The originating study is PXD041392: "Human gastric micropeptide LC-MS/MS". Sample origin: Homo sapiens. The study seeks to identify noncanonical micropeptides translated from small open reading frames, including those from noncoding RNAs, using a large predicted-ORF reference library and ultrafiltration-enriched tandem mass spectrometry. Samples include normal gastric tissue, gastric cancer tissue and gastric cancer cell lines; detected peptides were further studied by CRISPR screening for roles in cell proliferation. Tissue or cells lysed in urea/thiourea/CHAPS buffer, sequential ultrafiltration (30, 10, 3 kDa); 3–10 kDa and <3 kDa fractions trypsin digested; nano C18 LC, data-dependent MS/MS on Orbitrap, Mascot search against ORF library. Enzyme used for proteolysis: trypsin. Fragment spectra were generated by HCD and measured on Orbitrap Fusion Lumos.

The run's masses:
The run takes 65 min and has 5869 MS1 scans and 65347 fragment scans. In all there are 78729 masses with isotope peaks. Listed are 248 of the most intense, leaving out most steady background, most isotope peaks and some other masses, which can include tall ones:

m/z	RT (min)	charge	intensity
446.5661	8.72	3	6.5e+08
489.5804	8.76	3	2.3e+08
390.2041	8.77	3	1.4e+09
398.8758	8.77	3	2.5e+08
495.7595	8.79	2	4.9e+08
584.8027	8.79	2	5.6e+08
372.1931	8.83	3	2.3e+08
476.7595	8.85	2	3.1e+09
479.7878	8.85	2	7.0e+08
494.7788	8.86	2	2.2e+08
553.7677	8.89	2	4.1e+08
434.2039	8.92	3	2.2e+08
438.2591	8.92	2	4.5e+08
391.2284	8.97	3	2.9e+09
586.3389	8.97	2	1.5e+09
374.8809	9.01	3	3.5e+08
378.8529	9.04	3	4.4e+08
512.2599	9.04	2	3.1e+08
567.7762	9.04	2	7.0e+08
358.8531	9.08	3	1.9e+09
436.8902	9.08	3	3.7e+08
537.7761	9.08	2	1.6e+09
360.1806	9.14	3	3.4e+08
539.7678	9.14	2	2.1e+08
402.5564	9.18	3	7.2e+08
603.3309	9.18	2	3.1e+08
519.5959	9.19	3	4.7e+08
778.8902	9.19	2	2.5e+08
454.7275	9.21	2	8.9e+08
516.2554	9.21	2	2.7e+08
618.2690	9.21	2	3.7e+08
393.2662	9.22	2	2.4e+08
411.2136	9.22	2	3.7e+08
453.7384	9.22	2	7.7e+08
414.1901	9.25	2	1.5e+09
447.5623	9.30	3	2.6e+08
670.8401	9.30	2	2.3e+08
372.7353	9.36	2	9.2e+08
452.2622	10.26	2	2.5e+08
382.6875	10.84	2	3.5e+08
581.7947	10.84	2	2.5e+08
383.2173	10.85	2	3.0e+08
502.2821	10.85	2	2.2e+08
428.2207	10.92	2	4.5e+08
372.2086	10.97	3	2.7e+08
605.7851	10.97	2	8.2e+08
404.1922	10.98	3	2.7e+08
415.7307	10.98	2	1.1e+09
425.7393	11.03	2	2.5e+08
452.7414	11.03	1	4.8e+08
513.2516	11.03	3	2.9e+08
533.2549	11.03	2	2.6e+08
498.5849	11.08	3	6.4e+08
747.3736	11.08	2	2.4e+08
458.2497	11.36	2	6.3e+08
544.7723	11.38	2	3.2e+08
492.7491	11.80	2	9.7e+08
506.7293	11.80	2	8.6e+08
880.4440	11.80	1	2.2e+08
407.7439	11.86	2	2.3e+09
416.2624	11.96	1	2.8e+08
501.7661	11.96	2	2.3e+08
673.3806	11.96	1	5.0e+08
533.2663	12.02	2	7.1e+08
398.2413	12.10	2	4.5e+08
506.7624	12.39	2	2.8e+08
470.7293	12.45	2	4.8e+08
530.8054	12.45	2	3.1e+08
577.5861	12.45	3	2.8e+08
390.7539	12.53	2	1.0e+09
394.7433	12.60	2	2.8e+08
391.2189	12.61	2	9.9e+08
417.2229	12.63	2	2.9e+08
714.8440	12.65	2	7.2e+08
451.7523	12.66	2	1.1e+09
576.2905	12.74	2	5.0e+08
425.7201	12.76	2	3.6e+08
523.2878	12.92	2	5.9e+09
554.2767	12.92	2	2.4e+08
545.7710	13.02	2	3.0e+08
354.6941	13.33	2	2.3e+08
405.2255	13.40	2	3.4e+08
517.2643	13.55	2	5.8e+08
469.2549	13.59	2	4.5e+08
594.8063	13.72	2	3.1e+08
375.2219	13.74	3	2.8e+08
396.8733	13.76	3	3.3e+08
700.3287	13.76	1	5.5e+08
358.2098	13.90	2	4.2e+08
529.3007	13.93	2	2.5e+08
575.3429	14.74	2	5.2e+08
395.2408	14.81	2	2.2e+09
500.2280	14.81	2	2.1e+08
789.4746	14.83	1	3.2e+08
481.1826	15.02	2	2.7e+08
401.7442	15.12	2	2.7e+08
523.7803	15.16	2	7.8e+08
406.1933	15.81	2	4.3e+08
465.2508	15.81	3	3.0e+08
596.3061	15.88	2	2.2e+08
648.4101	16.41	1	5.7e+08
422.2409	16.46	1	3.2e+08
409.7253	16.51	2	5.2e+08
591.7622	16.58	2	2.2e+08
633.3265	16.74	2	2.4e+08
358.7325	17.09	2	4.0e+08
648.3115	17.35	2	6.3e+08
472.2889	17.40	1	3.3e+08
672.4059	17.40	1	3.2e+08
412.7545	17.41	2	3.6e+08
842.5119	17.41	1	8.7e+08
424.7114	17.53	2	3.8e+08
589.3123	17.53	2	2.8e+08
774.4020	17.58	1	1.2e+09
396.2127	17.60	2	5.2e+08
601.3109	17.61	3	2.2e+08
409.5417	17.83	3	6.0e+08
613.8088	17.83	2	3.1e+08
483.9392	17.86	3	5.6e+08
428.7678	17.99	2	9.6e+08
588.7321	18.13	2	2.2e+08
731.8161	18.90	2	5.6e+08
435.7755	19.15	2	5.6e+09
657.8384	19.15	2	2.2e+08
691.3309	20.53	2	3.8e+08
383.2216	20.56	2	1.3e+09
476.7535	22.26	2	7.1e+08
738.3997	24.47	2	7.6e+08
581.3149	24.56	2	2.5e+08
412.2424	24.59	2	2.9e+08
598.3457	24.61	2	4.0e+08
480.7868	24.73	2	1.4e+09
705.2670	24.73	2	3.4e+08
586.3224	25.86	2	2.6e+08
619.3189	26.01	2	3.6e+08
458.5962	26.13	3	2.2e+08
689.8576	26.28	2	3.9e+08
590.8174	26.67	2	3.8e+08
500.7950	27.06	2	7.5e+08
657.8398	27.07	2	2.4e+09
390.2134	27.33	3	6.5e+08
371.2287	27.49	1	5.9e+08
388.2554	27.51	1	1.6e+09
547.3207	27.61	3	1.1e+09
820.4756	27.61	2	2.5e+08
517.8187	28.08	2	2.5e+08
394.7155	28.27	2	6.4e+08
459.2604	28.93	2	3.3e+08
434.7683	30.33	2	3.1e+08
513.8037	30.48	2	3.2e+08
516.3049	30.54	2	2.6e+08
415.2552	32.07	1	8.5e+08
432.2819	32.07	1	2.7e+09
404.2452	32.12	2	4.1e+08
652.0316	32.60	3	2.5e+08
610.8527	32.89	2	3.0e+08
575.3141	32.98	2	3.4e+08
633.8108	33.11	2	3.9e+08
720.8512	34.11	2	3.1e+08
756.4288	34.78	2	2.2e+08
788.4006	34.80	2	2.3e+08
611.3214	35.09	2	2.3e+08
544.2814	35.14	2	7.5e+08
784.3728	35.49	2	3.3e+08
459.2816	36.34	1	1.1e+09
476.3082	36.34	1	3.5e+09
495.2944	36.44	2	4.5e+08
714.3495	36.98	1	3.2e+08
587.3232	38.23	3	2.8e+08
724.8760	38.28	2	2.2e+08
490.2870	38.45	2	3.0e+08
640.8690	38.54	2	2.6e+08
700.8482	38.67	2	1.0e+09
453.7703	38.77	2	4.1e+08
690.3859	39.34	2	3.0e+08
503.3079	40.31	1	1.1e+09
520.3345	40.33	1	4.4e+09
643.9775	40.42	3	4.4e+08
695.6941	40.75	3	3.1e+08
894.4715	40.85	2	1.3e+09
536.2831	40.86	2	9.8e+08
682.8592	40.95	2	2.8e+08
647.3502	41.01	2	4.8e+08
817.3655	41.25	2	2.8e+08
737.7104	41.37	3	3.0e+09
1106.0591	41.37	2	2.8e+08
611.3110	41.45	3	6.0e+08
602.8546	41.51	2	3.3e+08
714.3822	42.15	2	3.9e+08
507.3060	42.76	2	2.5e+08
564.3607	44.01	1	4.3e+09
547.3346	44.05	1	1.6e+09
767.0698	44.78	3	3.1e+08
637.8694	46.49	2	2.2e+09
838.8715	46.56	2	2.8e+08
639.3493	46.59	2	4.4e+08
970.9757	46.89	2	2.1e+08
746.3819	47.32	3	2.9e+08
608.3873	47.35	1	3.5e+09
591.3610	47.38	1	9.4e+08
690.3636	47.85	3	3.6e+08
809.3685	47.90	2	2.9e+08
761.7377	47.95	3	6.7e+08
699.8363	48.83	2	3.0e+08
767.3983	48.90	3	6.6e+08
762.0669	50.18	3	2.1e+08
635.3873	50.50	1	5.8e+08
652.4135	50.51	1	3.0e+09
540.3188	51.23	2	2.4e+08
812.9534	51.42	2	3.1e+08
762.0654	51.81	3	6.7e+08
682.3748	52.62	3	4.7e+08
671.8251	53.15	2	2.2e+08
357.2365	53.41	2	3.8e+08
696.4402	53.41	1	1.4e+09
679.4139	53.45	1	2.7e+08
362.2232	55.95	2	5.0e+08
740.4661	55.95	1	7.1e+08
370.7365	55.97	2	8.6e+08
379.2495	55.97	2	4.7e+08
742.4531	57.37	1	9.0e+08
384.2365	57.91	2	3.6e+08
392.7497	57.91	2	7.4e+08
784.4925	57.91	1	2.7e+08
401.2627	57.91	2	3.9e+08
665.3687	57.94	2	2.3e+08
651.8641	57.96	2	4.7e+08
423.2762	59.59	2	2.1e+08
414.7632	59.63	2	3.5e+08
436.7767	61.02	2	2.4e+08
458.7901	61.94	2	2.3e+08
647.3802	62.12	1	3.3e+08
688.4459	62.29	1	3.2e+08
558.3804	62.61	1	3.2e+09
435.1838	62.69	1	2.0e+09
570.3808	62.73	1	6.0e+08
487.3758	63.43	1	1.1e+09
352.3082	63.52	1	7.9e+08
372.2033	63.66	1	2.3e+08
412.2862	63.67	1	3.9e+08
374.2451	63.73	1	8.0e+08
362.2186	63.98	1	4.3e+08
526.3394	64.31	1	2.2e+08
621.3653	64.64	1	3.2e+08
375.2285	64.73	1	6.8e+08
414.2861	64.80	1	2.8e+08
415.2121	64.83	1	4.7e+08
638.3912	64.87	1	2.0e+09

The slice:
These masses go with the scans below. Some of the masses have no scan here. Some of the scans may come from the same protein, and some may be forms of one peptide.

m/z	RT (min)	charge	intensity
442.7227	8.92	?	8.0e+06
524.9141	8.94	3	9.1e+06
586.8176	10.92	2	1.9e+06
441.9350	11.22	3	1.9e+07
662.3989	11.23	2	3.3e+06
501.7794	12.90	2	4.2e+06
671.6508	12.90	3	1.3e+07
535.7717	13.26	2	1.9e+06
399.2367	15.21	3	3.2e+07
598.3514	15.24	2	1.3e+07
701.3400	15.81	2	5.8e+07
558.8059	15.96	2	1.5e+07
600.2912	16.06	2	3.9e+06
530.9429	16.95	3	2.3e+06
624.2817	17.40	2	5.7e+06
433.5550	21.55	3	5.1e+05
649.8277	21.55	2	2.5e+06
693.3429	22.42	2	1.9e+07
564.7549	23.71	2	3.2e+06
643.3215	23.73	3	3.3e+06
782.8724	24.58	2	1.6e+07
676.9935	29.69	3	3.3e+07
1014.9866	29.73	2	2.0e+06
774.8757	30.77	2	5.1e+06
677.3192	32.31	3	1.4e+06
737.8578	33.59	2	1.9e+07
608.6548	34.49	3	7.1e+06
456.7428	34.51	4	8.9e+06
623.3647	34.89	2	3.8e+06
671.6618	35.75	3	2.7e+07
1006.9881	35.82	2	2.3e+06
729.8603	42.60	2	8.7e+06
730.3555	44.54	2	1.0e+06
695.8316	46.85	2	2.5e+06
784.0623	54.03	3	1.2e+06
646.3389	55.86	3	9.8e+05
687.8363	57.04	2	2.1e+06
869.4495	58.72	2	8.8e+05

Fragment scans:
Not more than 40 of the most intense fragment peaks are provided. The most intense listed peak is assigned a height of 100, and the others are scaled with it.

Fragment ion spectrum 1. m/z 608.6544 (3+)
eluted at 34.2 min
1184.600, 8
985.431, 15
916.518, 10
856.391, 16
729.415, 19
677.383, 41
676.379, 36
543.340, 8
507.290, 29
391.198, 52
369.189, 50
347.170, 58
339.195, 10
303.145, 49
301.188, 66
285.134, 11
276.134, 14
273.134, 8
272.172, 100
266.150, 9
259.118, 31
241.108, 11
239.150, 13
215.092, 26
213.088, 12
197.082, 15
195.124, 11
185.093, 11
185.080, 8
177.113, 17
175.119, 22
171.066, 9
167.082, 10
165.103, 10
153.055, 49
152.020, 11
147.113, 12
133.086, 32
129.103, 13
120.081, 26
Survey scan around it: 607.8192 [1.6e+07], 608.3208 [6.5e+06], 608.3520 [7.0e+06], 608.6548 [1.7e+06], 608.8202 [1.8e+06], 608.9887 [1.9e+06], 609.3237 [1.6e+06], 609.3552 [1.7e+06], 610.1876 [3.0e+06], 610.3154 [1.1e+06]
Sequence: FQLSIHTLEDPRDPR [very likely]
Protein: Potassium-transporting ATPase alpha chain 1 (ATP4A, P20648)
Identified fragments: 272.172 [y2]; 369.189 [y3-H2O]; 120.081 [imm(F)]; 175.119 [y1]; 276.134 [b2]; 1184.600 [b10]

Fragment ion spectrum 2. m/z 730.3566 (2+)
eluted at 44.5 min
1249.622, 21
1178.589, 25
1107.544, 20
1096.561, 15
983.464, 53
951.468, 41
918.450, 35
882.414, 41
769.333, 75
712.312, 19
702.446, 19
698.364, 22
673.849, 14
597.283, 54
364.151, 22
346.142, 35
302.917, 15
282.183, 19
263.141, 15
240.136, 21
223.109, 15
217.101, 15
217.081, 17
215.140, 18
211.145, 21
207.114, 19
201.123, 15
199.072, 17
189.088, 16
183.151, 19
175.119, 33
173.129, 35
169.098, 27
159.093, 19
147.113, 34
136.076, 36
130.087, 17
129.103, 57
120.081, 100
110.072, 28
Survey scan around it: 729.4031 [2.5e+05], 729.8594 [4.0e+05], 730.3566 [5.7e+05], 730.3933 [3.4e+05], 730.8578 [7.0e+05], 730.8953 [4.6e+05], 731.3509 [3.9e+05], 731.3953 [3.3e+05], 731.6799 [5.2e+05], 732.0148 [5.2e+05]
Sequence: FSELTLGN(deam)AMGYR [very likely]
Protein: Potassium-transporting ATPase alpha chain 1 (ATP4A, P20648)
Identified fragments: 120.081 [imm(F)]; 769.333 [y7]; 597.283 [y5]; 983.464 [y9]; 882.414 [y8]; 136.076 [imm(Y)]; 346.142 [b3-H2O]; 175.119 [y1]; 364.151 [b3]; 712.312 [y6]; 207.114 [a2]; 215.140 [LT internal]; 199.072 [SE-H2O internal]; 217.081 [SE internal]; 189.088 [SE-CO internal]

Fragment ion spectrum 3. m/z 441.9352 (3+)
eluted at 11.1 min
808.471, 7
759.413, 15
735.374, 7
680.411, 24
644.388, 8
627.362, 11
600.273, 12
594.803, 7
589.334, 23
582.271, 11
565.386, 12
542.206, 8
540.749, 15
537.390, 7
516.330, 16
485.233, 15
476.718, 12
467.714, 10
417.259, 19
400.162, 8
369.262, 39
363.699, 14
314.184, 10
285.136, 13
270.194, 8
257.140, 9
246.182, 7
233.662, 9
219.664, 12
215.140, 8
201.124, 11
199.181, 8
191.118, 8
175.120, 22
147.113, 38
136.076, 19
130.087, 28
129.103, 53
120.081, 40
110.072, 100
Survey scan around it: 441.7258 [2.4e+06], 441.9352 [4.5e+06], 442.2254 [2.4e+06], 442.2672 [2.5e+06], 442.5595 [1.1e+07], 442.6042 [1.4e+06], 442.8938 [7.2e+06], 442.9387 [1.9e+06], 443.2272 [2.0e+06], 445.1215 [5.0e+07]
Sequence: LRVPVDQVNRK [near certain]
Protein: Potassium-transporting ATPase alpha chain 1 (ATP4A, P20648)
Identified fragments: 129.103 [y1-H2O]; 369.262 [b3]; 147.113 [y1]; 130.087 [y1-NH3]; 680.411 [b6]; 417.259 [y3]; 516.330 [y4]; 759.413 [y6]; 565.386 [b5]; 627.362 [y5-NH3]; 314.184 [y5-NH3²⁺]; 233.662 [b4²⁺]; 644.388 [y5]; 270.194 [b2]; 537.390 [a5]; 808.471 [b7]

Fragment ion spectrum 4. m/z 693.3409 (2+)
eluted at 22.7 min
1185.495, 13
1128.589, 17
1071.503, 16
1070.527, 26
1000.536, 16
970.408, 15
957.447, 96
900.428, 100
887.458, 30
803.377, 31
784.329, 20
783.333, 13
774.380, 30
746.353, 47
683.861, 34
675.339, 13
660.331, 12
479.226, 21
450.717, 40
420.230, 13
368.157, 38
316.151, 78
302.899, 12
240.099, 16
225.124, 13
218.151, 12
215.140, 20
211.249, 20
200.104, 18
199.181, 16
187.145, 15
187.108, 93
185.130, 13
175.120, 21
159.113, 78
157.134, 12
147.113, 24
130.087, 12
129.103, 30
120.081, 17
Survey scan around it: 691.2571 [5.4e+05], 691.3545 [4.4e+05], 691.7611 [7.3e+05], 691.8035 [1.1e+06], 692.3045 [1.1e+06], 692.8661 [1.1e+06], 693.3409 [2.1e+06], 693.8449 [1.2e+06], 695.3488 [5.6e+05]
Sequence: SVELGPGPGGDMAAK [near certain]
Protein: Potassium-transporting ATPase alpha chain 1 (ATP4A, P20648)
Identified fragments: 900.428 [y10]; 957.447 [y11]; 187.108 [b2]; 316.151 [b3]; 159.113 [a2]; 746.353 [y8]; 450.717 [y10²⁺]; 803.377 [y9]; 129.103 [y1-H2O]; 1070.527 [y12]; 147.113 [y1]; 479.226 [y11²⁺]; 420.230 [y4]; 218.151 [y2]; 130.087 [y1-NH3]

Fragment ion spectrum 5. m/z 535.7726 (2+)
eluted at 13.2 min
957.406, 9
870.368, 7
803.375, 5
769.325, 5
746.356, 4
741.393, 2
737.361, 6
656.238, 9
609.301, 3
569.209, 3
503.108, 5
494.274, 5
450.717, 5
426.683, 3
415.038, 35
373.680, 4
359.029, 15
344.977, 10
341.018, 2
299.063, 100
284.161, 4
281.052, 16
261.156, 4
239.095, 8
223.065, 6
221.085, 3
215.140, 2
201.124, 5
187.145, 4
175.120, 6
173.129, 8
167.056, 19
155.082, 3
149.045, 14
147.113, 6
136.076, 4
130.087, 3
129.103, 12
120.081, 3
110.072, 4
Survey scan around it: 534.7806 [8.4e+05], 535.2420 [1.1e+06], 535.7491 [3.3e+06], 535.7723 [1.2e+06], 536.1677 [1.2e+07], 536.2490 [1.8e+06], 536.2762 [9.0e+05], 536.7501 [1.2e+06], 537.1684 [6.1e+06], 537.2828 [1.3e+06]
Compared with scan 4, the neutral mass is about 315.14 Da lighter. Shared peaks include that scan's y1, y8, y9 and y10²⁺.
Sequence: LGPGPGGDMAAK [very likely]
Protein: Potassium-transporting ATPase alpha chain 1 (ATP4A, P20648)
Identified fragments: 129.103 [y1-H2O]; 147.113 [y1]; 201.124 [y2-NH3]; 803.375 [y9]; 450.717 [y10²⁺]; 373.680 [y8²⁺]; 746.356 [y8]; 130.087 [y1-NH3]

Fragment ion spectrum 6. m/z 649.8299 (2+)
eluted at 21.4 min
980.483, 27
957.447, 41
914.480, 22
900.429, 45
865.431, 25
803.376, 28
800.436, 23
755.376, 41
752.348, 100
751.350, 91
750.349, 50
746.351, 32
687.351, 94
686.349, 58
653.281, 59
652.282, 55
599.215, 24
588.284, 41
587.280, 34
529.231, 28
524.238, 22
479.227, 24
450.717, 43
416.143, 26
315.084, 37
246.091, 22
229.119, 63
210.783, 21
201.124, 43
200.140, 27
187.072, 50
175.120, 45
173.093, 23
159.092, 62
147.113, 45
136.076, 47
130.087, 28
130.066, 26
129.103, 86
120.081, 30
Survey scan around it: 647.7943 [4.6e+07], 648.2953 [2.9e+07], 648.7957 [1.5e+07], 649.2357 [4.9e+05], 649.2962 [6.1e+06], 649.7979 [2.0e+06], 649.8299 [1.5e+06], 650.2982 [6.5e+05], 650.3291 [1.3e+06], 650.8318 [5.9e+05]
Against scan 4, this peptide measures about 87.02 Da lighter. The peaks in common include scan 4's y1, y8, y9, y10, y10²⁺, y11 and y11²⁺.
Sequence: VELGPGPGGDMAAK [very likely]
Protein: Potassium-transporting ATPase alpha chain 1 (ATP4A, P20648)
Identified fragments: 129.103 [y1-H2O]; 229.119 [b2]; 900.429 [y10]; 147.113 [y1]; 201.124 [a2]; 450.717 [y10²⁺]; 957.447 [y11]; 746.351 [y8]; 803.376 [y9]; 130.087 [y1-NH3]; 200.140 [y2-H2O]; 479.227 [y11²⁺]

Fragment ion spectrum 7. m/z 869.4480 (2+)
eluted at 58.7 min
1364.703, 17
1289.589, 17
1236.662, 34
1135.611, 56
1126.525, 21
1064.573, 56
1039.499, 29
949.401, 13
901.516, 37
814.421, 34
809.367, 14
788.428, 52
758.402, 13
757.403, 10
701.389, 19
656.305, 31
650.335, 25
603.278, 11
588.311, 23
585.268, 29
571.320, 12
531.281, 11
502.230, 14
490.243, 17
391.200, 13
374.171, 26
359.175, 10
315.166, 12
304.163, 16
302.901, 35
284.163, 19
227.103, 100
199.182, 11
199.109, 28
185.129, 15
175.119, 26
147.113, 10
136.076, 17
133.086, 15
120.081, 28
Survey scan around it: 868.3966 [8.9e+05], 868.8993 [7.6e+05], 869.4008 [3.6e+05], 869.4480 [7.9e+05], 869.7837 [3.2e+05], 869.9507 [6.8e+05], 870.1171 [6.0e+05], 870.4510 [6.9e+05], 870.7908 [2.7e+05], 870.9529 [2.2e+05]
Sequence: (+26)-EAFQTAYLSLGGLGER [very likely]
Protein: Potassium-transporting ATPase alpha chain 1 (ATP4A, P20648)
Identified fragments: 227.103 [b2]; 1135.611 [y11]; 1064.573 [y10]; 788.428 [y8]; 901.516 [y9]; 1236.662 [y12]; 656.305 [b6-H2O]; 585.268 [b5-H2O]; 199.109 [a2]; 120.081 [imm(F)]; 175.119 [y1]; 374.171 [b3]; 588.311 [y6]; 701.389 [y7]; 1364.703 [y13]; 136.076 [imm(Y)]; 304.163 [y2]; 502.230 [b4]; 315.166 [SLGG internal]; 603.278 [b5]

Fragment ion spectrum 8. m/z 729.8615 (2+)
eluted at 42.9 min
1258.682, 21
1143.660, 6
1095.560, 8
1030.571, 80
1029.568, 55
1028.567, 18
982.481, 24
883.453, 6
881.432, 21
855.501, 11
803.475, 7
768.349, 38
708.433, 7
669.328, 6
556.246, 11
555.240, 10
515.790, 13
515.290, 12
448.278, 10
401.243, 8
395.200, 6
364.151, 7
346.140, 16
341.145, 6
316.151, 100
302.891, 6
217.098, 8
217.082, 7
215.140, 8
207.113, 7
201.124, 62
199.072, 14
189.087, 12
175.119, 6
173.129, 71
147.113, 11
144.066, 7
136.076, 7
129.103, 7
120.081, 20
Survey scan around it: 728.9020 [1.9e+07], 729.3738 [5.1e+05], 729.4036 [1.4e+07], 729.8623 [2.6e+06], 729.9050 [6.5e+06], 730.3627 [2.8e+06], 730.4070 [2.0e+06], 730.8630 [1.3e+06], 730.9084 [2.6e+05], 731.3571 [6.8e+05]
Against scan 2, this peptide measures about 0.99 Da lighter. Recurring here: scan 2's b3 and y1. Shifted by that mass: that scan's y7 to 768.349, y8 to 881.432, y9 to 982.481.
Sequence: FSELTLGNAMGYR [near certain]
Protein: Potassium-transporting ATPase alpha chain 1 (ATP4A, P20648)
Identified fragments: 768.349 [y7]; 982.481 [y9]; 881.432 [y8]; 120.081 [imm(F)]; 346.140 [b3-H2O]; 1095.560 [y10]; 217.098 [b2-H2O]; 364.151 [b3]; 207.113 [a2]; 136.076 [imm(Y)]; 175.119 [y1]; 395.200 [y3]

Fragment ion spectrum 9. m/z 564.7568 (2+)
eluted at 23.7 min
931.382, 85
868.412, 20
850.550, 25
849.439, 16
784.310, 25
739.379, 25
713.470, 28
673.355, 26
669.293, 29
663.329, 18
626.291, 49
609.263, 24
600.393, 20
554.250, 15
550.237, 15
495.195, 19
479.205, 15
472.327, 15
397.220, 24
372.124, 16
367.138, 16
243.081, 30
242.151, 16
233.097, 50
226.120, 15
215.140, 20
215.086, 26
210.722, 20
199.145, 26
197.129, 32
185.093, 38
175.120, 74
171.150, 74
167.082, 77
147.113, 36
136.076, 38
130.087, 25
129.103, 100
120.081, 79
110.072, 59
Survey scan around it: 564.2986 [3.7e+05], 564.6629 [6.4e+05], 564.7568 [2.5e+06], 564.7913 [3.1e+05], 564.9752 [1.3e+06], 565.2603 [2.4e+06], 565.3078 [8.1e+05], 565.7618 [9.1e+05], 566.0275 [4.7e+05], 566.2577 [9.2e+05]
Sequence: EMEINDHQL [near certain]
Protein: Potassium-transporting ATPase alpha chain 1 (ATP4A, P20648)
Identified fragments: 110.072 [imm(H)]; 233.097 [a2]; 626.291 [y5]; 243.081 [b2-H2O]; 739.379 [y6]; 397.220 [y3]; 609.263 [y5-NH3]; 868.412 [y7]; 495.195 [NDHQ internal]; 372.124 [b3-H2O]; 242.151 [y2-H2O]; 367.138 [NDH internal]

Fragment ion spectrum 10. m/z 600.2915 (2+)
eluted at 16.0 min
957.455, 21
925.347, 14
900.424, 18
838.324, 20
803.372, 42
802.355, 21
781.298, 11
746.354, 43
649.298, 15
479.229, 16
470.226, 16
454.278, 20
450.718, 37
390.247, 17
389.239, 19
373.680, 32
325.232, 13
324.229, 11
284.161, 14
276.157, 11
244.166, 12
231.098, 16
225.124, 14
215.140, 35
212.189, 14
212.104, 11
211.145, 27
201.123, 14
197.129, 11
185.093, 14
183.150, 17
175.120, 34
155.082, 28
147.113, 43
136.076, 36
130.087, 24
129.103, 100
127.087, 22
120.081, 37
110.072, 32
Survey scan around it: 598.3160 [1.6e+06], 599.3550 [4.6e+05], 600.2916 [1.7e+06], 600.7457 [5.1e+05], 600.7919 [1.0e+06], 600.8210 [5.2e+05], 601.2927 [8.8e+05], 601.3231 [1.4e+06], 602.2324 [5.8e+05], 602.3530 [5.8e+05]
Against scan 6, the neutral mass is about 99.08 Da lighter. The peaks in common include scan 6's y1, y8, y9, y10, y10²⁺, y11 and y11²⁺.
Sequence: ELGPGPGGDMAAK [near certain]
Protein: Potassium-transporting ATPase alpha chain 1 (ATP4A, P20648)
Identified fragments: 129.103 [y1-H2O]; 746.354 [y8]; 147.113 [y1]; 803.372 [y9]; 450.718 [y10²⁺]; 215.140 [a2]; 373.680 [y8²⁺]; 130.087 [y1-NH3]; 957.455 [y11]; 900.424 [y10]; 479.229 [y11²⁺]; 470.226 [y11-H2O²⁺]; 649.298 [y7]; 225.124 [b2-H2O]; 201.123 [y2-NH3]; 212.104 [GPG internal]

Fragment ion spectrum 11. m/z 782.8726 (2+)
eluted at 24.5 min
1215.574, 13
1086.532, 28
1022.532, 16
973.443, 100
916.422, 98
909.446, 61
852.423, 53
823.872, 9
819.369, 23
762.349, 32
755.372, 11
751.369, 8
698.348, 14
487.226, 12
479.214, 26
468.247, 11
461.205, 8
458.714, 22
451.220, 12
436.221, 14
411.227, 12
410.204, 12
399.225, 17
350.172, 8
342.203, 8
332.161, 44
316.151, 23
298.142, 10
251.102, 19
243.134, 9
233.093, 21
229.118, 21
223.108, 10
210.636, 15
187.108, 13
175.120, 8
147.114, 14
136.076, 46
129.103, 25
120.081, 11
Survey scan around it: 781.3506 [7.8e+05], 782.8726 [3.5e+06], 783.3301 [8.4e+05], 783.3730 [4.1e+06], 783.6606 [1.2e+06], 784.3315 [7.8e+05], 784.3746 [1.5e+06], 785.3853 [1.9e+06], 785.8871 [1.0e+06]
Sequence: YSVELGPGPGGDM(ox)AAK [near certain]
Protein: Potassium-transporting ATPase alpha chain 1 (ATP4A, P20648)
Identified fragments: 973.443 [y11]; 916.422 [y10]; 909.446 [y11-CH4SO]; 852.423 [y10-CH4SO]; 136.076 [imm(Y)]; 332.161 [b3-H2O]; 762.349 [y8]; 1086.532 [y12]; 479.214 [b4]; 129.103 [y1-H2O]; 316.151 [SVE internal]; 819.369 [y9]; 458.714 [y10²⁺]; 229.118 [VE internal]; 233.093 [b2-H2O]; 251.102 [b2]; 399.225 [VELG internal]; 1022.532 [y12-CH4SO]; 147.114 [y1]; 436.221 [y4]; 698.348 [y8-CH4SO]; 187.108 [SV internal]; 1215.574 [y13]; 487.226 [y11²⁺]; 451.220 [a4]; 755.372 [y9-CH4SO]; 298.142 [SVE-H2O internal]; 223.108 [a2]; 243.134 [EL internal]; 461.205 [b4-H2O]; 342.203 [VEL internal]; 350.172 [b3]

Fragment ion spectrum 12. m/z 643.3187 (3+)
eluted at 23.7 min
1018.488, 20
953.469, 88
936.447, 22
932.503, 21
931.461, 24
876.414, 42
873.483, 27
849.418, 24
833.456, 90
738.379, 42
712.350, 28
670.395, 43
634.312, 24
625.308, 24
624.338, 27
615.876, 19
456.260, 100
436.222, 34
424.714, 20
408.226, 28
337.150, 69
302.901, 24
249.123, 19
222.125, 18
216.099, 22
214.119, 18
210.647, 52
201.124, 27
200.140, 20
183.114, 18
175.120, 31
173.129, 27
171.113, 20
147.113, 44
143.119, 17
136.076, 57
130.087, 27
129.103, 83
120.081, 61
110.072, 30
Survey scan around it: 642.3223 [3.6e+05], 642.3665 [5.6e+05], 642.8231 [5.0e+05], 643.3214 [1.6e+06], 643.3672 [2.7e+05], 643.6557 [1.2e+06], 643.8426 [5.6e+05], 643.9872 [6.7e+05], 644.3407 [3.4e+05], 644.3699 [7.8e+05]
Sequence: FEKEVNEVSQNFQTTK [very likely]
Protein: Protein Niban 1 (NIBAN1, Q9BZQ8)
Identified fragments: 953.469 [y8]; 129.103 [y1-H2O]; 120.081 [imm(F)]; 147.113 [y1]; 876.414 [b7]; 738.379 [y6]; 624.338 [y5]; 130.087 [y1-NH3]; 849.418 [y7-NH3]; 936.447 [y8-NH3]; 424.714 [y7-H2O²⁺]; 249.123 [a2]

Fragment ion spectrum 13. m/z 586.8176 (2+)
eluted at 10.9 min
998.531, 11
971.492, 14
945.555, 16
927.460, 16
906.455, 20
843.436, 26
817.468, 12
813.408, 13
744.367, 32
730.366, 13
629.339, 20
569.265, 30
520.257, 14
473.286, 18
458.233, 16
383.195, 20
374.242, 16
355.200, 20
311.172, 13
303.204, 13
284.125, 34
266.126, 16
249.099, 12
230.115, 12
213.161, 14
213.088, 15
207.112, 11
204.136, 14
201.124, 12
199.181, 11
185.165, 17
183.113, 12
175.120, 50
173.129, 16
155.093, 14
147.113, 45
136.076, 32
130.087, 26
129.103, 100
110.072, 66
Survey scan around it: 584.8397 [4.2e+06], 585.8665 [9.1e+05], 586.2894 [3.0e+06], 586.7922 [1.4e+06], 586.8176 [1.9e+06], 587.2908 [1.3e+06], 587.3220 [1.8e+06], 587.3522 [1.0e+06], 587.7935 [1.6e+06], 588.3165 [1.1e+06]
Sequence: RGVEIEEGGVK [very likely]
Protein: Septin-1 (SEPTIN1, Q8WYJ6)
Identified fragments: 129.103 [y1-H2O]; 147.113 [y1]; 130.087 [y1-NH3]; 927.460 [b9]; 303.204 [y3]; 813.408 [b7]; 998.531 [y10-H2O]

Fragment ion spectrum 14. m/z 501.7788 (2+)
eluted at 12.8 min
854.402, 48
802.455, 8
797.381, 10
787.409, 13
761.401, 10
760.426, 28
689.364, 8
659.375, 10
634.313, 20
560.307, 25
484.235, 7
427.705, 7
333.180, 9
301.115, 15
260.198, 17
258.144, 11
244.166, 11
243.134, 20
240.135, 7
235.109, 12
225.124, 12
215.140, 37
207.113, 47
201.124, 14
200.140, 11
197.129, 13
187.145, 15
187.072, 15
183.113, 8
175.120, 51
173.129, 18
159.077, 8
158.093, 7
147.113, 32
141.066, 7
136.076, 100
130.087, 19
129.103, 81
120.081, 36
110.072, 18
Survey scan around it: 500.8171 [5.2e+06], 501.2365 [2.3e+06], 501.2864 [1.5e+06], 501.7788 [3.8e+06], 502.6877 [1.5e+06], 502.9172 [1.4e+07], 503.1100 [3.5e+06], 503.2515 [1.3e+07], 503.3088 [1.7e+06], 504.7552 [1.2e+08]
Sequence: ELTVVQGEK [near certain]
Protein: Epidermal growth factor receptor kinase substrate 8-like protein 3 (EPS8L3, Q8TE67)
Identified fragments: 129.103 [y1-H2O]; 215.140 [a2]; 147.113 [y1]; 760.426 [y7]; 560.307 [y5]; 243.134 [b2]; 130.087 [y1-NH3]; 225.124 [b2-H2O]; 258.144 [y2-H2O]; 659.375 [y6]; 333.180 [y3]

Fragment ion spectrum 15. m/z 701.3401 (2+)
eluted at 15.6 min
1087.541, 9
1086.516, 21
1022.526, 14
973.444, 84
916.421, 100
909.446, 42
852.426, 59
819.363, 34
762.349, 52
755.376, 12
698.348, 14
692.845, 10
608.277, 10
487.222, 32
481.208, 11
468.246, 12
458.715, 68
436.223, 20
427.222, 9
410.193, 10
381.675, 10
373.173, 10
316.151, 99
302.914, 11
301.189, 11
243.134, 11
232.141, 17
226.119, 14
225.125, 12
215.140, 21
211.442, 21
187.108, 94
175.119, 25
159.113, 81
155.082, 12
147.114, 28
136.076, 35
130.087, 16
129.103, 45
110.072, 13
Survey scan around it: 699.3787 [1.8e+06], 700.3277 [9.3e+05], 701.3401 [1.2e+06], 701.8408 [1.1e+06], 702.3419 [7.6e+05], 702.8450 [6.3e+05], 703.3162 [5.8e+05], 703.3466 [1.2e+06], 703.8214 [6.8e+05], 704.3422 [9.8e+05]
Against scan 4, the neutral mass is about 16.00 Da heavier. The peaks in common include that scan's b2, b3 and y1. Shifted by that mass, divided by the ion's charge: that scan's y4 to 436.223, y8 to 762.349, y9 to 819.363, y10 to 916.421, y10²⁺ to 458.715.
Sequence: SVELGPGPGGDM(ox)AAK [near certain]
Protein: Potassium-transporting ATPase alpha chain 1 (ATP4A, P20648)
Identified fragments: 916.421 [y10]; 316.151 [b3]; 187.108 [b2]; 973.444 [y11]; 159.113 [a2]; 458.715 [y10²⁺]; 852.426 [y10-CH4SO]; 762.349 [y8]; 129.103 [y1-H2O]; 909.446 [y11-CH4SO]; 819.363 [y9]; 487.222 [y11²⁺]; 147.114 [y1]; 1086.516 [y12]; 215.140 [EL-CO internal]; 436.223 [y4]; 130.087 [y1-NH3]; 1022.526 [y12-CH4SO]; 698.348 [y8-CH4SO]; 468.246 [b5-H2O]; 155.082 [GP internal]; 225.125 [EL-H2O internal]; 243.134 [EL internal]; 481.208 [PGPGGD internal]; 381.675 [y8²⁺]; 608.277 [y6]; 410.193 [y9²⁺]

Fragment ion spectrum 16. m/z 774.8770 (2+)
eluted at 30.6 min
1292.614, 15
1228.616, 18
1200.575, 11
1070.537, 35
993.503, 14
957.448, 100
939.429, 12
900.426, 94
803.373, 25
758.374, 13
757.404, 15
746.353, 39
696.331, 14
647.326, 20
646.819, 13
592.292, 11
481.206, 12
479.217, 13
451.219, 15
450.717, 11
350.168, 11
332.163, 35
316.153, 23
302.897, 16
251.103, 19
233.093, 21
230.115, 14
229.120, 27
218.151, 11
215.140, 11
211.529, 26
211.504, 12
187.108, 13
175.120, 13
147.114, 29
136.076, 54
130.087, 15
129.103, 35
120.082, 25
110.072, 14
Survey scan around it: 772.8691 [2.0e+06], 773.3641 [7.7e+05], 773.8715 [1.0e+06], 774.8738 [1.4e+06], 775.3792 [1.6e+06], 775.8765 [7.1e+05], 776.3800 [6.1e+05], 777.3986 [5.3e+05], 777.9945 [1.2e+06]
Against scan 11, the neutral mass is about 15.99 Da lighter. Recurring here: scan 11's b2, b3, b4 and y1. Moved by the same mass, divided by the ion's charge: that scan's y8 to 746.353, y9 to 803.373, y10 to 900.426, y10²⁺ to 450.717, y11 to 957.448.
Sequence: YSVELGPGPGGDMAAK [near certain]
Protein: Potassium-transporting ATPase alpha chain 1 (ATP4A, P20648)
Identified fragments: 957.448 [y11]; 900.426 [y10]; 136.076 [imm(Y)]; 746.353 [y8]; 332.163 [b3-H2O]; 129.103 [y1-H2O]; 1070.537 [y12]; 147.114 [y1]; 229.120 [VE internal]; 803.373 [y9]; 316.153 [SVE internal]; 233.093 [b2-H2O]; 251.103 [b2]; 130.087 [y1-NH3]; 451.219 [a4]; 479.217 [b4]; 187.108 [SV internal]; 481.206 [PGPGGD internal]; 939.429 [y11-H2O]; 450.717 [y10²⁺]; 350.168 [b3]; 218.151 [y2]; 592.292 [b5]

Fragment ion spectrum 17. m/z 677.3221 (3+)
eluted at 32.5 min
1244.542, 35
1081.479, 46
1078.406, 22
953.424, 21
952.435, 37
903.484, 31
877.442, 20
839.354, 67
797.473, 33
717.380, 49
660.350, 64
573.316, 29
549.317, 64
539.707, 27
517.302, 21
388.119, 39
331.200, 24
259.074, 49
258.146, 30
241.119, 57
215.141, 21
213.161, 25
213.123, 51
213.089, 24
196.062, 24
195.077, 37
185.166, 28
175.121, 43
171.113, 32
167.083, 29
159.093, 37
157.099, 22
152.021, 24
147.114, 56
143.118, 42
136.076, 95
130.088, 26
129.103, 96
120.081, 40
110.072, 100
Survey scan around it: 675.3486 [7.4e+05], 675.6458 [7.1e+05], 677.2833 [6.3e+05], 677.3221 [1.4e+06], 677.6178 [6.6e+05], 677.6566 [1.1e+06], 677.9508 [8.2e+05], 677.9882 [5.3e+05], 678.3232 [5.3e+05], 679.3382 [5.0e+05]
Sequence: EM(ox)EIN(deam)DHQLSVAELEQK [likely]; else EM(ox)EINDHQ(deam)LSVAELEQK [long shot]
Protein: Potassium-transporting ATPase alpha chain 1 (ATP4A, P20648), if the peptide is right
Identified fragments under the best match: 110.072 [imm(H)]; 129.103 [y1-H2O]; 147.114 [y1]; 717.380 [y6]; 259.074 [b2-H2O]; 388.119 [b3-H2O]; 903.484 [y8]; 258.146 [y2-NH3]; 130.088 [y1-NH3]; 213.089 [b2-CH4SO]; 517.302 [y4]; 877.442 [y15²⁺]

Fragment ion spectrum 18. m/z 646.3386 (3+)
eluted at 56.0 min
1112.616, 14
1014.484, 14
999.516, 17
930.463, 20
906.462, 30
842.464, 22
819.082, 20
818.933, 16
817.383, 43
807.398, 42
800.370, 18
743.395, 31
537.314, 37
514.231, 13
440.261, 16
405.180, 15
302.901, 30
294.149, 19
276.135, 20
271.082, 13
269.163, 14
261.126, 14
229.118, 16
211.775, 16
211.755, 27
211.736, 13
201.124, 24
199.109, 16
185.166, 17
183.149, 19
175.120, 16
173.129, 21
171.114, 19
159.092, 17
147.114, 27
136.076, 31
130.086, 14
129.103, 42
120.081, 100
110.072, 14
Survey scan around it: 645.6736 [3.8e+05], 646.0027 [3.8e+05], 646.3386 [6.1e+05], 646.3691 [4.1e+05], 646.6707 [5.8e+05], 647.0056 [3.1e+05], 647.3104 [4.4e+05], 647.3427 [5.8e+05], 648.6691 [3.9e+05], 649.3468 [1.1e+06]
Sequence: FQINADQLVVGDLVEM(ox)K selected as M+2 [very likely]
Protein: Potassium-transporting ATPase alpha chain 1 (ATP4A, P20648)
Identified fragments: 120.081 [imm(F)]; 817.383 [b7]; 129.103 [y1-H2O]; 807.398 [y7]; 743.395 [y7-CH4SO]; 906.462 [y8]; 147.114 [y1]; 842.464 [y8-CH4SO]; 276.135 [b2]; 930.463 [b8]; 294.149 [y2]; 800.370 [b7-NH3]; 405.180 [y3-H2O]; 130.086 [y1-NH3]

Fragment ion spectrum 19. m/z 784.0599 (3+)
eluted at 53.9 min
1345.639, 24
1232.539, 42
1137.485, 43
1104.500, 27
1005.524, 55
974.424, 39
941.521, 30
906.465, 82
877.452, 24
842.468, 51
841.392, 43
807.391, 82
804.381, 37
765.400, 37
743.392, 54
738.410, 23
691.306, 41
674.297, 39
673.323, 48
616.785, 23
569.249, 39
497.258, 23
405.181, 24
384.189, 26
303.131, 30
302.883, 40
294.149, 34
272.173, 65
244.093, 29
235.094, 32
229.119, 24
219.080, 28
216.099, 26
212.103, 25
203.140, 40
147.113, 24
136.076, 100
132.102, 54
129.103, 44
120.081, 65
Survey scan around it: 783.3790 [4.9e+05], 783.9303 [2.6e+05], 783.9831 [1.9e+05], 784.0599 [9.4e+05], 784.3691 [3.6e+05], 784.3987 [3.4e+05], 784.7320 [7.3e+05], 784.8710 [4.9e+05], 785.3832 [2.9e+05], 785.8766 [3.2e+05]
Sequence: DGDKFQINADQLVVGDLVEM(ox)K [near certain]
Protein: Potassium-transporting ATPase alpha chain 1 (ATP4A, P20648)
Identified fragments: 807.391 [y7]; 906.465 [y8]; 120.081 [imm(F)]; 1005.524 [y9]; 743.392 [y7-CH4SO]; 842.468 [y8-CH4SO]; 673.323 [b12²⁺]; 129.103 [y1-H2O]; 1232.539 [b11]; 691.306 [b6]; 804.381 [b7]; 294.149 [y2]; 1104.500 [b10]; 212.103 [y3²⁺]; 405.181 [y3-H2O]; 147.113 [y1]; 1345.639 [b12]; 616.785 [b11²⁺]

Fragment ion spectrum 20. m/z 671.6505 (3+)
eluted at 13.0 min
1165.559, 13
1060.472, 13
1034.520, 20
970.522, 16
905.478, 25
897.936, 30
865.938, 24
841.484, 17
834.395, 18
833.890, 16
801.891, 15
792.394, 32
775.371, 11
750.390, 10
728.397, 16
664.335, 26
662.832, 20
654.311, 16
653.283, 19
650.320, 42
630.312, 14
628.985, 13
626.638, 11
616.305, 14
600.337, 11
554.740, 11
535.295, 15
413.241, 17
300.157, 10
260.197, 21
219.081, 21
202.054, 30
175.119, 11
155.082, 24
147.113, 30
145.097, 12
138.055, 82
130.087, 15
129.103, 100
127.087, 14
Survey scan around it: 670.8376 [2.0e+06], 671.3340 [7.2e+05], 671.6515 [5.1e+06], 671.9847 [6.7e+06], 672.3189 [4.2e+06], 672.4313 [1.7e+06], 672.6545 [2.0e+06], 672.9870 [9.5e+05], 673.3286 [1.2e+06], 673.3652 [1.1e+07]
Sequence: AM(ox)KDEEKMELQEM(ox)QLK [toss-up]; else AM(ox)KDEEKMEIQEM(ox)QLK [toss-up]
Protein: Tropomyosin beta chain (TPM2, P07951) (or a close relative)
Identified fragments under the best match: 129.103 [y1-H2O]; 650.320 [precursor-CH4SO³⁺]; 792.394 [y6]; 147.113 [y1]; 897.936 [y14²⁺]; 664.335 [y5]; 905.478 [y7]; 155.082 [b2-CH4SO]; 865.938 [y14-CH4SO²⁺]; 260.197 [y2]; 219.081 [b2]; 1034.520 [y8]; 834.395 [y13²⁺ isotope]; 841.484 [y7-CH4SO]; 970.522 [y8-CH4SO]; 833.890 [y13²⁺]; 728.397 [y6-CH4SO]; 801.891 [y13-CH4SO²⁺]; 535.295 [y4]; 130.087 [y1-NH3]; 1165.559 [y9]; 775.371 [y6-NH3]; 600.337 [y5-CH4SO]; 554.740 [b9²⁺]

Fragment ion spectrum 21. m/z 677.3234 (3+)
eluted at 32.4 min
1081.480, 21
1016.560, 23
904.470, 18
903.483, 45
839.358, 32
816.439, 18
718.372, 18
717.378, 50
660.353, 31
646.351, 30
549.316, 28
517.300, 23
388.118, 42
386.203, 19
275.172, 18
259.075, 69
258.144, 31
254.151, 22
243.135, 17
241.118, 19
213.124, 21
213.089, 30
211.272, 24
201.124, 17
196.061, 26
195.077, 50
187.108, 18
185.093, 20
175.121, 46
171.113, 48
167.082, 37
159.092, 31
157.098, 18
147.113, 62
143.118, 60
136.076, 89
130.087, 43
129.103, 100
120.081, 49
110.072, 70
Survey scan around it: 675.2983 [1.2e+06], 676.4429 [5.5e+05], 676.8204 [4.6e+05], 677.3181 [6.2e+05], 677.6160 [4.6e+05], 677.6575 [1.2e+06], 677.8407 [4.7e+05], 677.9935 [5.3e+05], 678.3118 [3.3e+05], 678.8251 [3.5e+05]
Sequence: EM(ox)EIN(deam)DHQLSVAELEQK [toss-up]; else EM(ox)EINDHQLSVAELEQK selected as M+1 [long shot]; else EM(ox)EINDHQ(deam)LSVAELEQK [long shot]
Protein: Potassium-transporting ATPase alpha chain 1 (ATP4A, P20648)
Identified fragments under the best match: 129.103 [y1-H2O]; 110.072 [imm(H)]; 259.075 [b2-H2O]; 147.113 [y1]; 717.378 [y6]; 903.483 [y8]; 130.087 [y1-NH3]; 388.118 [b3-H2O]; 258.144 [y2-NH3]; 646.351 [y5]; 213.089 [b2-CH4SO]; 517.300 [y4]; 1016.560 [y9]; 386.203 [y3-H2O]; 816.439 [y7]; 275.172 [y2]

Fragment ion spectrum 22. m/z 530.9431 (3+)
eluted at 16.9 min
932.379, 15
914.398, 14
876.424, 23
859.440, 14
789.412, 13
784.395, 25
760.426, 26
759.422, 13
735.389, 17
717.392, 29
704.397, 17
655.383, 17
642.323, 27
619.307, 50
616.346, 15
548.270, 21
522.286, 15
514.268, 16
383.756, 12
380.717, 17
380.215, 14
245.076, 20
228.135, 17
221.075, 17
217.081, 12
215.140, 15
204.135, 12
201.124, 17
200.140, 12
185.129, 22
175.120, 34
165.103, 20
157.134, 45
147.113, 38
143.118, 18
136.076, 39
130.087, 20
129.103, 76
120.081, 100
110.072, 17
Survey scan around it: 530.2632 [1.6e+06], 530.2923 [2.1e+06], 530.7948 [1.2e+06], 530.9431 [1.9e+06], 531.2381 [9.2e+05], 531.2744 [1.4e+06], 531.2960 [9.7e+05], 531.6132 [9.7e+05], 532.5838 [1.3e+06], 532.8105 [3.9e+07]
Sequence: KADIGVAM(ox)GIAGSDAAK [very likely]
Protein: Potassium-transporting ATPase alpha chain 1 (ATP4A, P20648)
Identified fragments: 129.103 [y1-H2O]; 619.307 [y7]; 147.113 [y1]; 784.395 [b8-H2O]; 548.270 [y6]; 130.087 [y1-NH3]; 655.383 [b7]; 201.124 [y2-NH3]; 228.135 [GVA internal]; 522.286 [b11²⁺]; 859.440 [b9]; 789.412 [y9]; 200.140 [b2]

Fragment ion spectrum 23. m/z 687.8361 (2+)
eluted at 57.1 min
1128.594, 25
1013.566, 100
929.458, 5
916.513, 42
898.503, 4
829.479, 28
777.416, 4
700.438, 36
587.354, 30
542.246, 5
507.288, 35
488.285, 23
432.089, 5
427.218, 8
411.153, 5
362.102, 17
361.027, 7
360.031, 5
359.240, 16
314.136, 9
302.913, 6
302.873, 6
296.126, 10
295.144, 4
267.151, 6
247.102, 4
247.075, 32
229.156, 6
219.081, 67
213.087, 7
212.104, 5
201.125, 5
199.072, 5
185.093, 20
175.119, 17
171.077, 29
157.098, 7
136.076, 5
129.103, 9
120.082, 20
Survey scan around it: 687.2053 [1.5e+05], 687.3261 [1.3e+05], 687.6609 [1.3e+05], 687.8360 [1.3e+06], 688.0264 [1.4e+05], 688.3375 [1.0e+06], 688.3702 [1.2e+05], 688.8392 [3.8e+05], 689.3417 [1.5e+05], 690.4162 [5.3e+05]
Sequence: DMDPSELVEALR [near certain]
Protein: Potassium-transporting ATPase alpha chain 1 (ATP4A, P20648)
Identified fragments: 1013.566 [y9]; 219.081 [a2]; 916.513 [y8]; 700.438 [y6]; 507.288 [y9²⁺]; 247.075 [b2]; 587.354 [y5]; 829.479 [y7]; 1128.594 [y10]; 488.285 [y4]; 185.093 [PS internal]; 362.102 [b3]; 175.119 [y1]; 359.240 [y3]; 296.126 [PSE-H2O internal]; 314.136 [PSE internal]; 427.218 [PSEL internal]; 157.098 [PS-CO internal]; 213.087 [DP internal]; 898.503 [y8-H2O]

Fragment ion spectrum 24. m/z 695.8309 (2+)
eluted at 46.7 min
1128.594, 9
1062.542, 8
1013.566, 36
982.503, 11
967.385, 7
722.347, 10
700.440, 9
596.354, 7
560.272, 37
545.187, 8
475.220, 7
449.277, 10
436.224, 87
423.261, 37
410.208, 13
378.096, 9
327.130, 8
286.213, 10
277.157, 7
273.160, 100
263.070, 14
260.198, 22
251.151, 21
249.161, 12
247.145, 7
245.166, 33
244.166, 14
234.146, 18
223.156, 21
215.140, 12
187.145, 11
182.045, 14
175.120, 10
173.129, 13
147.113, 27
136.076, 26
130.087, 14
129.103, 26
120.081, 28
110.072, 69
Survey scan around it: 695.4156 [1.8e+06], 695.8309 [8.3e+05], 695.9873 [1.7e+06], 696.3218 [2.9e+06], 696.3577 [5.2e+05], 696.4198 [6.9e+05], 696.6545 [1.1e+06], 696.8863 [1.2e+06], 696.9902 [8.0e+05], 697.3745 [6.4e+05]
Relative to scan 23, the neutral mass is about 15.99 Da heavier. The peaks in common include that scan's y1, y6, y9 and y10. Shifted by that mass: scan 23's b2 to 263.070, b3 to 378.096.
Sequence: DM(ox)DPSELVEALR [very likely]
Protein: Potassium-transporting ATPase alpha chain 1 (ATP4A, P20648)
Identified fragments: 1013.566 [y9]; 263.070 [b2]; 175.120 [y1]; 378.096 [b3]; 1128.594 [y10]; 700.440 [y6]

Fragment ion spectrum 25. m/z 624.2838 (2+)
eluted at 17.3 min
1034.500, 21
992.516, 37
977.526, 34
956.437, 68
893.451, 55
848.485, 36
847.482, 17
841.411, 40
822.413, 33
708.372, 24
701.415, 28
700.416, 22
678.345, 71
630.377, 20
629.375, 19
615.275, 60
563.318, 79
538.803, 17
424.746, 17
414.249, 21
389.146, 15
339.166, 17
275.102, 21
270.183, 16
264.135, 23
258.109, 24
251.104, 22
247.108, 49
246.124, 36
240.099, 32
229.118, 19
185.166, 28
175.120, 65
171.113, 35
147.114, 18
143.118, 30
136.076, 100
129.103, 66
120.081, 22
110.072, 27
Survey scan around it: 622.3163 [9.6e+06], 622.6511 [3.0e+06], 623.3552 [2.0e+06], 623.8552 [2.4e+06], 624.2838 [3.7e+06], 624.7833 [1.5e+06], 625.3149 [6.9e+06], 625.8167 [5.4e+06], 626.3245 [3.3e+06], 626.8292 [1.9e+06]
Sequence: QYDYDSSTIR [near certain]
Protein: Protein Niban 1 (NIBAN1, Q9BZQ8)
Identified fragments: 136.076 [imm(Y)]; 563.318 [y5]; 678.345 [y6]; 956.437 [y8]; 175.120 [y1]; 615.275 [precursor-H2O²⁺]; 841.411 [y7]; 264.135 [a2]; 275.102 [b2-NH3]; 389.146 [b3-H2O]

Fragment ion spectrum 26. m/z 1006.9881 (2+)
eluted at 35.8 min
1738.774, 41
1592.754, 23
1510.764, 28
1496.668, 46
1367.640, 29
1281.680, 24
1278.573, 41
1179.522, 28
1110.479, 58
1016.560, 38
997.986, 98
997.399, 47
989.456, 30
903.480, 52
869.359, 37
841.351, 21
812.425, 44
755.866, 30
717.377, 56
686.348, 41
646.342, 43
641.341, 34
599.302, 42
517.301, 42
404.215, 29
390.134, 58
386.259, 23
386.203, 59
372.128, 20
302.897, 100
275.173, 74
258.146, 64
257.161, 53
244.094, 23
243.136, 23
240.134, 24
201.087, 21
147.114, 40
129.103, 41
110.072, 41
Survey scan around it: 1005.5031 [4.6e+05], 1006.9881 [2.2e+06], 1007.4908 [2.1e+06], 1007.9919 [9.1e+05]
Sequence: EMEINDHQLSVAELEQK [near certain]
Protein: Potassium-transporting ATPase alpha chain 1 (ATP4A, P20648)
Identified fragments: 997.986 [precursor-H2O²⁺]; 275.173 [y2]; 258.146 [y2-NH3]; 386.203 [y3-H2O]; 390.134 [b3]; 1110.479 [b9]; 717.377 [y6]; 257.161 [y2-H2O]; 903.480 [y8]; 997.399 [b8]; 1496.668 [b13]; 812.425 [y14²⁺]; 646.342 [y5]; 517.301 [y4]; 1278.573 [b11-H2O]; 110.072 [imm(H)]; 1738.774 [b15]; 129.103 [y1-H2O]; 147.114 [y1]; 1016.560 [y9]; 869.359 [b7]; 641.341 [y11²⁺]; 755.866 [y13²⁺]; 1367.640 [b12]; 404.215 [y3]; 1179.522 [b10-H2O]; 1510.764 [y13]; 1281.680 [y11]; 1592.754 [b14-NH3]; 243.136 [EI internal]; 841.351 [a7]; 201.087 [AE internal]; 372.128 [b3-H2O]

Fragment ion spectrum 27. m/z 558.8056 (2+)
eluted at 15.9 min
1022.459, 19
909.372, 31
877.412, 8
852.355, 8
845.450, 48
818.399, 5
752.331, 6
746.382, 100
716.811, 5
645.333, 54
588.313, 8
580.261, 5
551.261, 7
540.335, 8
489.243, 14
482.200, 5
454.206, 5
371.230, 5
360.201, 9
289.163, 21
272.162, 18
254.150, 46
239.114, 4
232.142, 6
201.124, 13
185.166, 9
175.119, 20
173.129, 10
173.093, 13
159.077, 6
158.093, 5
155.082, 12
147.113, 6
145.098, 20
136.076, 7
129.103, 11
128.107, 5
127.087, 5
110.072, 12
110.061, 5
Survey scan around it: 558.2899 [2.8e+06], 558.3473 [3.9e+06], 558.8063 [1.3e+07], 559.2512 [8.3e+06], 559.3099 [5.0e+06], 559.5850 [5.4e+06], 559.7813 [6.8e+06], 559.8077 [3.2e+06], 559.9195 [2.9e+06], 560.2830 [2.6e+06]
Sequence: ASIVTGVEQGR [near certain]
Protein: Potassium-transporting ATPase alpha chain 1 (ATP4A, P20648)
Identified fragments: 746.382 [y7]; 645.333 [y6]; 845.450 [y8]; 254.150 [b3-H2O]; 175.119 [y1]; 272.162 [b3]; 489.243 [y4]; 201.124 [SI internal]; 173.129 [SI-CO internal]; 360.201 [y3]; 588.313 [y5]; 159.077 [b2]; 232.142 [y2]; 371.230 [b4]; 158.093 [y1-NH3]

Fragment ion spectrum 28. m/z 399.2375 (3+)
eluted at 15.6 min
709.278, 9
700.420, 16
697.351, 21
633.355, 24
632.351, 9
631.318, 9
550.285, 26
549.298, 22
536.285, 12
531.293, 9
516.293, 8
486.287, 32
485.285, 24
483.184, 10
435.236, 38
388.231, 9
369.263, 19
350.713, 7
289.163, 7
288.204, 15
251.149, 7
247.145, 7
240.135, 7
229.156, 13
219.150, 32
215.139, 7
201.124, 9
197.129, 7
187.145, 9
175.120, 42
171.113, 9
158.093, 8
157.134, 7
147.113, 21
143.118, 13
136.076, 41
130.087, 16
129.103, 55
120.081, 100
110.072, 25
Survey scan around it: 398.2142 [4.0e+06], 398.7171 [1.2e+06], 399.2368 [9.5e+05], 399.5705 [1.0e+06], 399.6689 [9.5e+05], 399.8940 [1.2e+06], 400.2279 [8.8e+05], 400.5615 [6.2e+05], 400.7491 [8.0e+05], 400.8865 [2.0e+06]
Relative to scan 3, the neutral mass is about 128.09 Da lighter. Shared peaks include that scan's b3. Moved by the same mass: scan 3's y3 to 289.163 (y2 here), y4 to 388.231 (y3 here), y5 to 516.293 (y4 here), y6 to 631.318 (y5 here).
Sequence: LRVPVDQVNR [very likely]
Protein: Potassium-transporting ATPase alpha chain 1 (ATP4A, P20648)
Identified fragments: 175.120 [y1]; 369.263 [b3]; 631.318 [y5]; 388.231 [y3]; 516.293 [y4]; 158.093 [y1-NH3]; 289.163 [y2]

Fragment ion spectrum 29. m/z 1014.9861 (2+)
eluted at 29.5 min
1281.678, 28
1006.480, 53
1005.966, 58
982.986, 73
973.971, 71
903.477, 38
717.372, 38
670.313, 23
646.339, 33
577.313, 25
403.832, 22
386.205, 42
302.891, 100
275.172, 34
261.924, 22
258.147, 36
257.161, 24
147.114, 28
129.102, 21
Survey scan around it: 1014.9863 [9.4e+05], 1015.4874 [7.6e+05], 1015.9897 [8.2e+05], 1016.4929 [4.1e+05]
Relative to scan 26, the neutral mass is about 16.00 Da heavier. The peaks in common include scan 26's y1, y2, y5, y6, y8 and y11.
Sequence: EM(ox)EINDHQLSVAELEQK [very likely]
Protein: Potassium-transporting ATPase alpha chain 1 (ATP4A, P20648)
Identified fragments: 982.986 [precursor-CH4SO²⁺]; 1005.966 [precursor-H2O²⁺]; 1006.480 [precursor-NH3²⁺]; 386.205 [y3-H2O]; 903.477 [y8]; 717.372 [y6]; 258.147 [y2-NH3]; 275.172 [y2]; 646.339 [y5]; 147.114 [y1]; 1281.678 [y11]; 257.161 [y2-H2O]; 129.102 [y1-H2O]

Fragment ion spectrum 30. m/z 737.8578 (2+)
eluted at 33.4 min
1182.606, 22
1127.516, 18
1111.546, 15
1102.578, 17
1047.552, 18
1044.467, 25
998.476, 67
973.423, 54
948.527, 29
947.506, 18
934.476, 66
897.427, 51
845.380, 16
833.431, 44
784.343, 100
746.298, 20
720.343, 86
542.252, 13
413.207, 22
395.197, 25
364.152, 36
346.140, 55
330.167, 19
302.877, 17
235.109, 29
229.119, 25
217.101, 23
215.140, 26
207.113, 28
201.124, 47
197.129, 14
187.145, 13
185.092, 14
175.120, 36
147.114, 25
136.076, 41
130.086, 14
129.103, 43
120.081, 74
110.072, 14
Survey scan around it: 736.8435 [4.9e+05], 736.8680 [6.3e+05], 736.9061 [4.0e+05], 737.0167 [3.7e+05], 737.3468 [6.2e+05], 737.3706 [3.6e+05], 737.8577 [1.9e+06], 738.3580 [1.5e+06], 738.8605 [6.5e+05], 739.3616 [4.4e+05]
Compared with scan 8, the neutral mass is about 15.99 Da heavier. Recurring here: scan 8's b3 and y1. Shifted by that mass: scan 8's y7 to 784.343, y8 to 897.427, y9 to 998.476.
Sequence: FSELTLGNAM(ox)GYR [near certain]
Protein: Potassium-transporting ATPase alpha chain 1 (ATP4A, P20648)
Identified fragments: 784.343 [y7]; 720.343 [y7-CH4SO]; 120.081 [imm(F)]; 998.476 [y9]; 934.476 [y9-CH4SO]; 346.140 [b3-H2O]; 897.427 [y8]; 833.431 [y8-CH4SO]; 136.076 [imm(Y)]; 175.120 [y1]; 364.152 [b3]; 235.109 [b2]; 207.113 [a2]; 215.140 [LT internal]; 330.167 [SEL internal]; 197.129 [LT-H2O internal]; 187.145 [LT-CO internal]

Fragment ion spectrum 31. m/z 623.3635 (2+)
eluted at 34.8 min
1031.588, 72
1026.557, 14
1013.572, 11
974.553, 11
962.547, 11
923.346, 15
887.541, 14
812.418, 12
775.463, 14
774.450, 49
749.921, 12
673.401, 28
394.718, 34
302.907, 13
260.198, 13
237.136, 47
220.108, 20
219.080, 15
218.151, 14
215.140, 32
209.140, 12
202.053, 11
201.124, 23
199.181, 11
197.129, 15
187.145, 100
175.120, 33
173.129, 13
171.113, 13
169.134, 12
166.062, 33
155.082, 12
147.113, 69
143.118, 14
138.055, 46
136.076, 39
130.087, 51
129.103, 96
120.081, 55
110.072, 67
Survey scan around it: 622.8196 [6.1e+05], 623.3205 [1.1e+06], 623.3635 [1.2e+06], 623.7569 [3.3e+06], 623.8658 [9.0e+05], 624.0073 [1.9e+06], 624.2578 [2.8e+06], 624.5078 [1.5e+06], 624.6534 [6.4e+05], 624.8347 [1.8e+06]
Sequence: TLGSLTGSQLLR [near certain]
Protein: Epidermal growth factor receptor kinase substrate 8-like protein 3 (EPS8L3, Q8TE67)
Identified fragments: 187.145 [a2]; 1031.588 [y10]; 774.450 [y7]; 175.120 [y1]; 215.140 [b2]; 673.401 [y6]; 197.129 [b2-H2O]; 887.541 [y8]; 1013.572 [y10-H2O]

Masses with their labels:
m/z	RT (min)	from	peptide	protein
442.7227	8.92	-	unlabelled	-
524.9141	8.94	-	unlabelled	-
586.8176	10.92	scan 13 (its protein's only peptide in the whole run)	RGVEIEEGGVK	SEPTIN1 (rests on one peptide)
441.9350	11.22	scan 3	LRVPVDQVNRK	ATP4A
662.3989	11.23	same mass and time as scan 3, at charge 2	LRVPVDQVNRK	ATP4A
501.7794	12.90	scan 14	ELTVVQGEK	EPS8L3
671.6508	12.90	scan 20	AM(ox)KDEEKMELQEM(ox)QLK (I or L uncertain)	TPM2 (or a close relative)
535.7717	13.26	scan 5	LGPGPGGDMAAK	ATP4A
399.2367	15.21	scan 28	LRVPVDQVNR	ATP4A
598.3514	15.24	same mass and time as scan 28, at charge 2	LRVPVDQVNR	ATP4A
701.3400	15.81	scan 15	SVELGPGPGGDM(ox)AAK	ATP4A
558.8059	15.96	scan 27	ASIVTGVEQGR	ATP4A
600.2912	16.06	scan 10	ELGPGPGGDMAAK	ATP4A
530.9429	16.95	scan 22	KADIGVAM(ox)GIAGSDAAK	ATP4A
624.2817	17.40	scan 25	QYDYDSSTIR	NIBAN1
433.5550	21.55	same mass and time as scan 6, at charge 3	VELGPGPGGDMAAK	ATP4A
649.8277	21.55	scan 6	VELGPGPGGDMAAK	ATP4A
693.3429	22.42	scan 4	SVELGPGPGGDMAAK	ATP4A
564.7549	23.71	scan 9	EMEINDHQL	ATP4A
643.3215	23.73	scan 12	FEKEVNEVSQNFQTTK	NIBAN1
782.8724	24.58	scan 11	YSVELGPGPGGDM(ox)AAK	ATP4A
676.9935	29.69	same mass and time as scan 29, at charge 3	EM(ox)EINDHQLSVAELEQK	ATP4A
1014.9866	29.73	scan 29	EM(ox)EINDHQLSVAELEQK	ATP4A
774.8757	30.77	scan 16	YSVELGPGPGGDMAAK	ATP4A
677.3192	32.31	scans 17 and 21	EM(ox)EIN(deam)DHQLSVAELEQK (uncertain)	ATP4A, if the peptide is right
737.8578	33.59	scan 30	FSELTLGNAM(ox)GYR	ATP4A
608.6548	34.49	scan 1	FQLSIHTLEDPRDPR	ATP4A
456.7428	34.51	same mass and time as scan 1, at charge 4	FQLSIHTLEDPRDPR	ATP4A
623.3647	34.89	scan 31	TLGSLTGSQLLR	EPS8L3
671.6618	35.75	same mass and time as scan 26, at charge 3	EMEINDHQLSVAELEQK	ATP4A
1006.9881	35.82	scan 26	EMEINDHQLSVAELEQK	ATP4A
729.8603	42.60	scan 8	FSELTLGNAMGYR	ATP4A
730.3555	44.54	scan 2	FSELTLGN(deam)AMGYR	ATP4A
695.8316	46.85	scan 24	DM(ox)DPSELVEALR	ATP4A
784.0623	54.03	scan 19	DGDKFQINADQLVVGDLVEM(ox)K	ATP4A
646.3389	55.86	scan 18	FQINADQLVVGDLVEM(ox)K selected as M+2	ATP4A
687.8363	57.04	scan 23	DMDPSELVEALR	ATP4A
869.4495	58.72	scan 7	(+26)-EAFQTAYLSLGGLGER	ATP4A

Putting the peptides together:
- Scans 1, 2, 3, 4, 5, 6, 7, 8, 9, 10, 11, 15, 16, 18, 19, 21, 22, 23, 24, 26, 27, 28, 29 and 30: 17 peptides of Potassium-transporting ATPase alpha chain 1 (ATP4A, P20648). These scans cover residues 10-25, 49-65, 185-205, 470-482, 499-513, 547-562, 659-669, 683-694, 738-754 and 767-777 of its 1035 residues. Scan 17 may belong here too.
- Scans 12 and 25: 2 peptides of Protein Niban 1 (NIBAN1, Q9BZQ8). These scans cover residues 369-384 and 483-492 of its 928 residues.
- Scans 14 and 31: 2 peptides of Epidermal growth factor receptor kinase substrate 8-like protein 3 (EPS8L3, Q8TE67). These scans cover residues 468-476 and 550-561 of its 593 residues.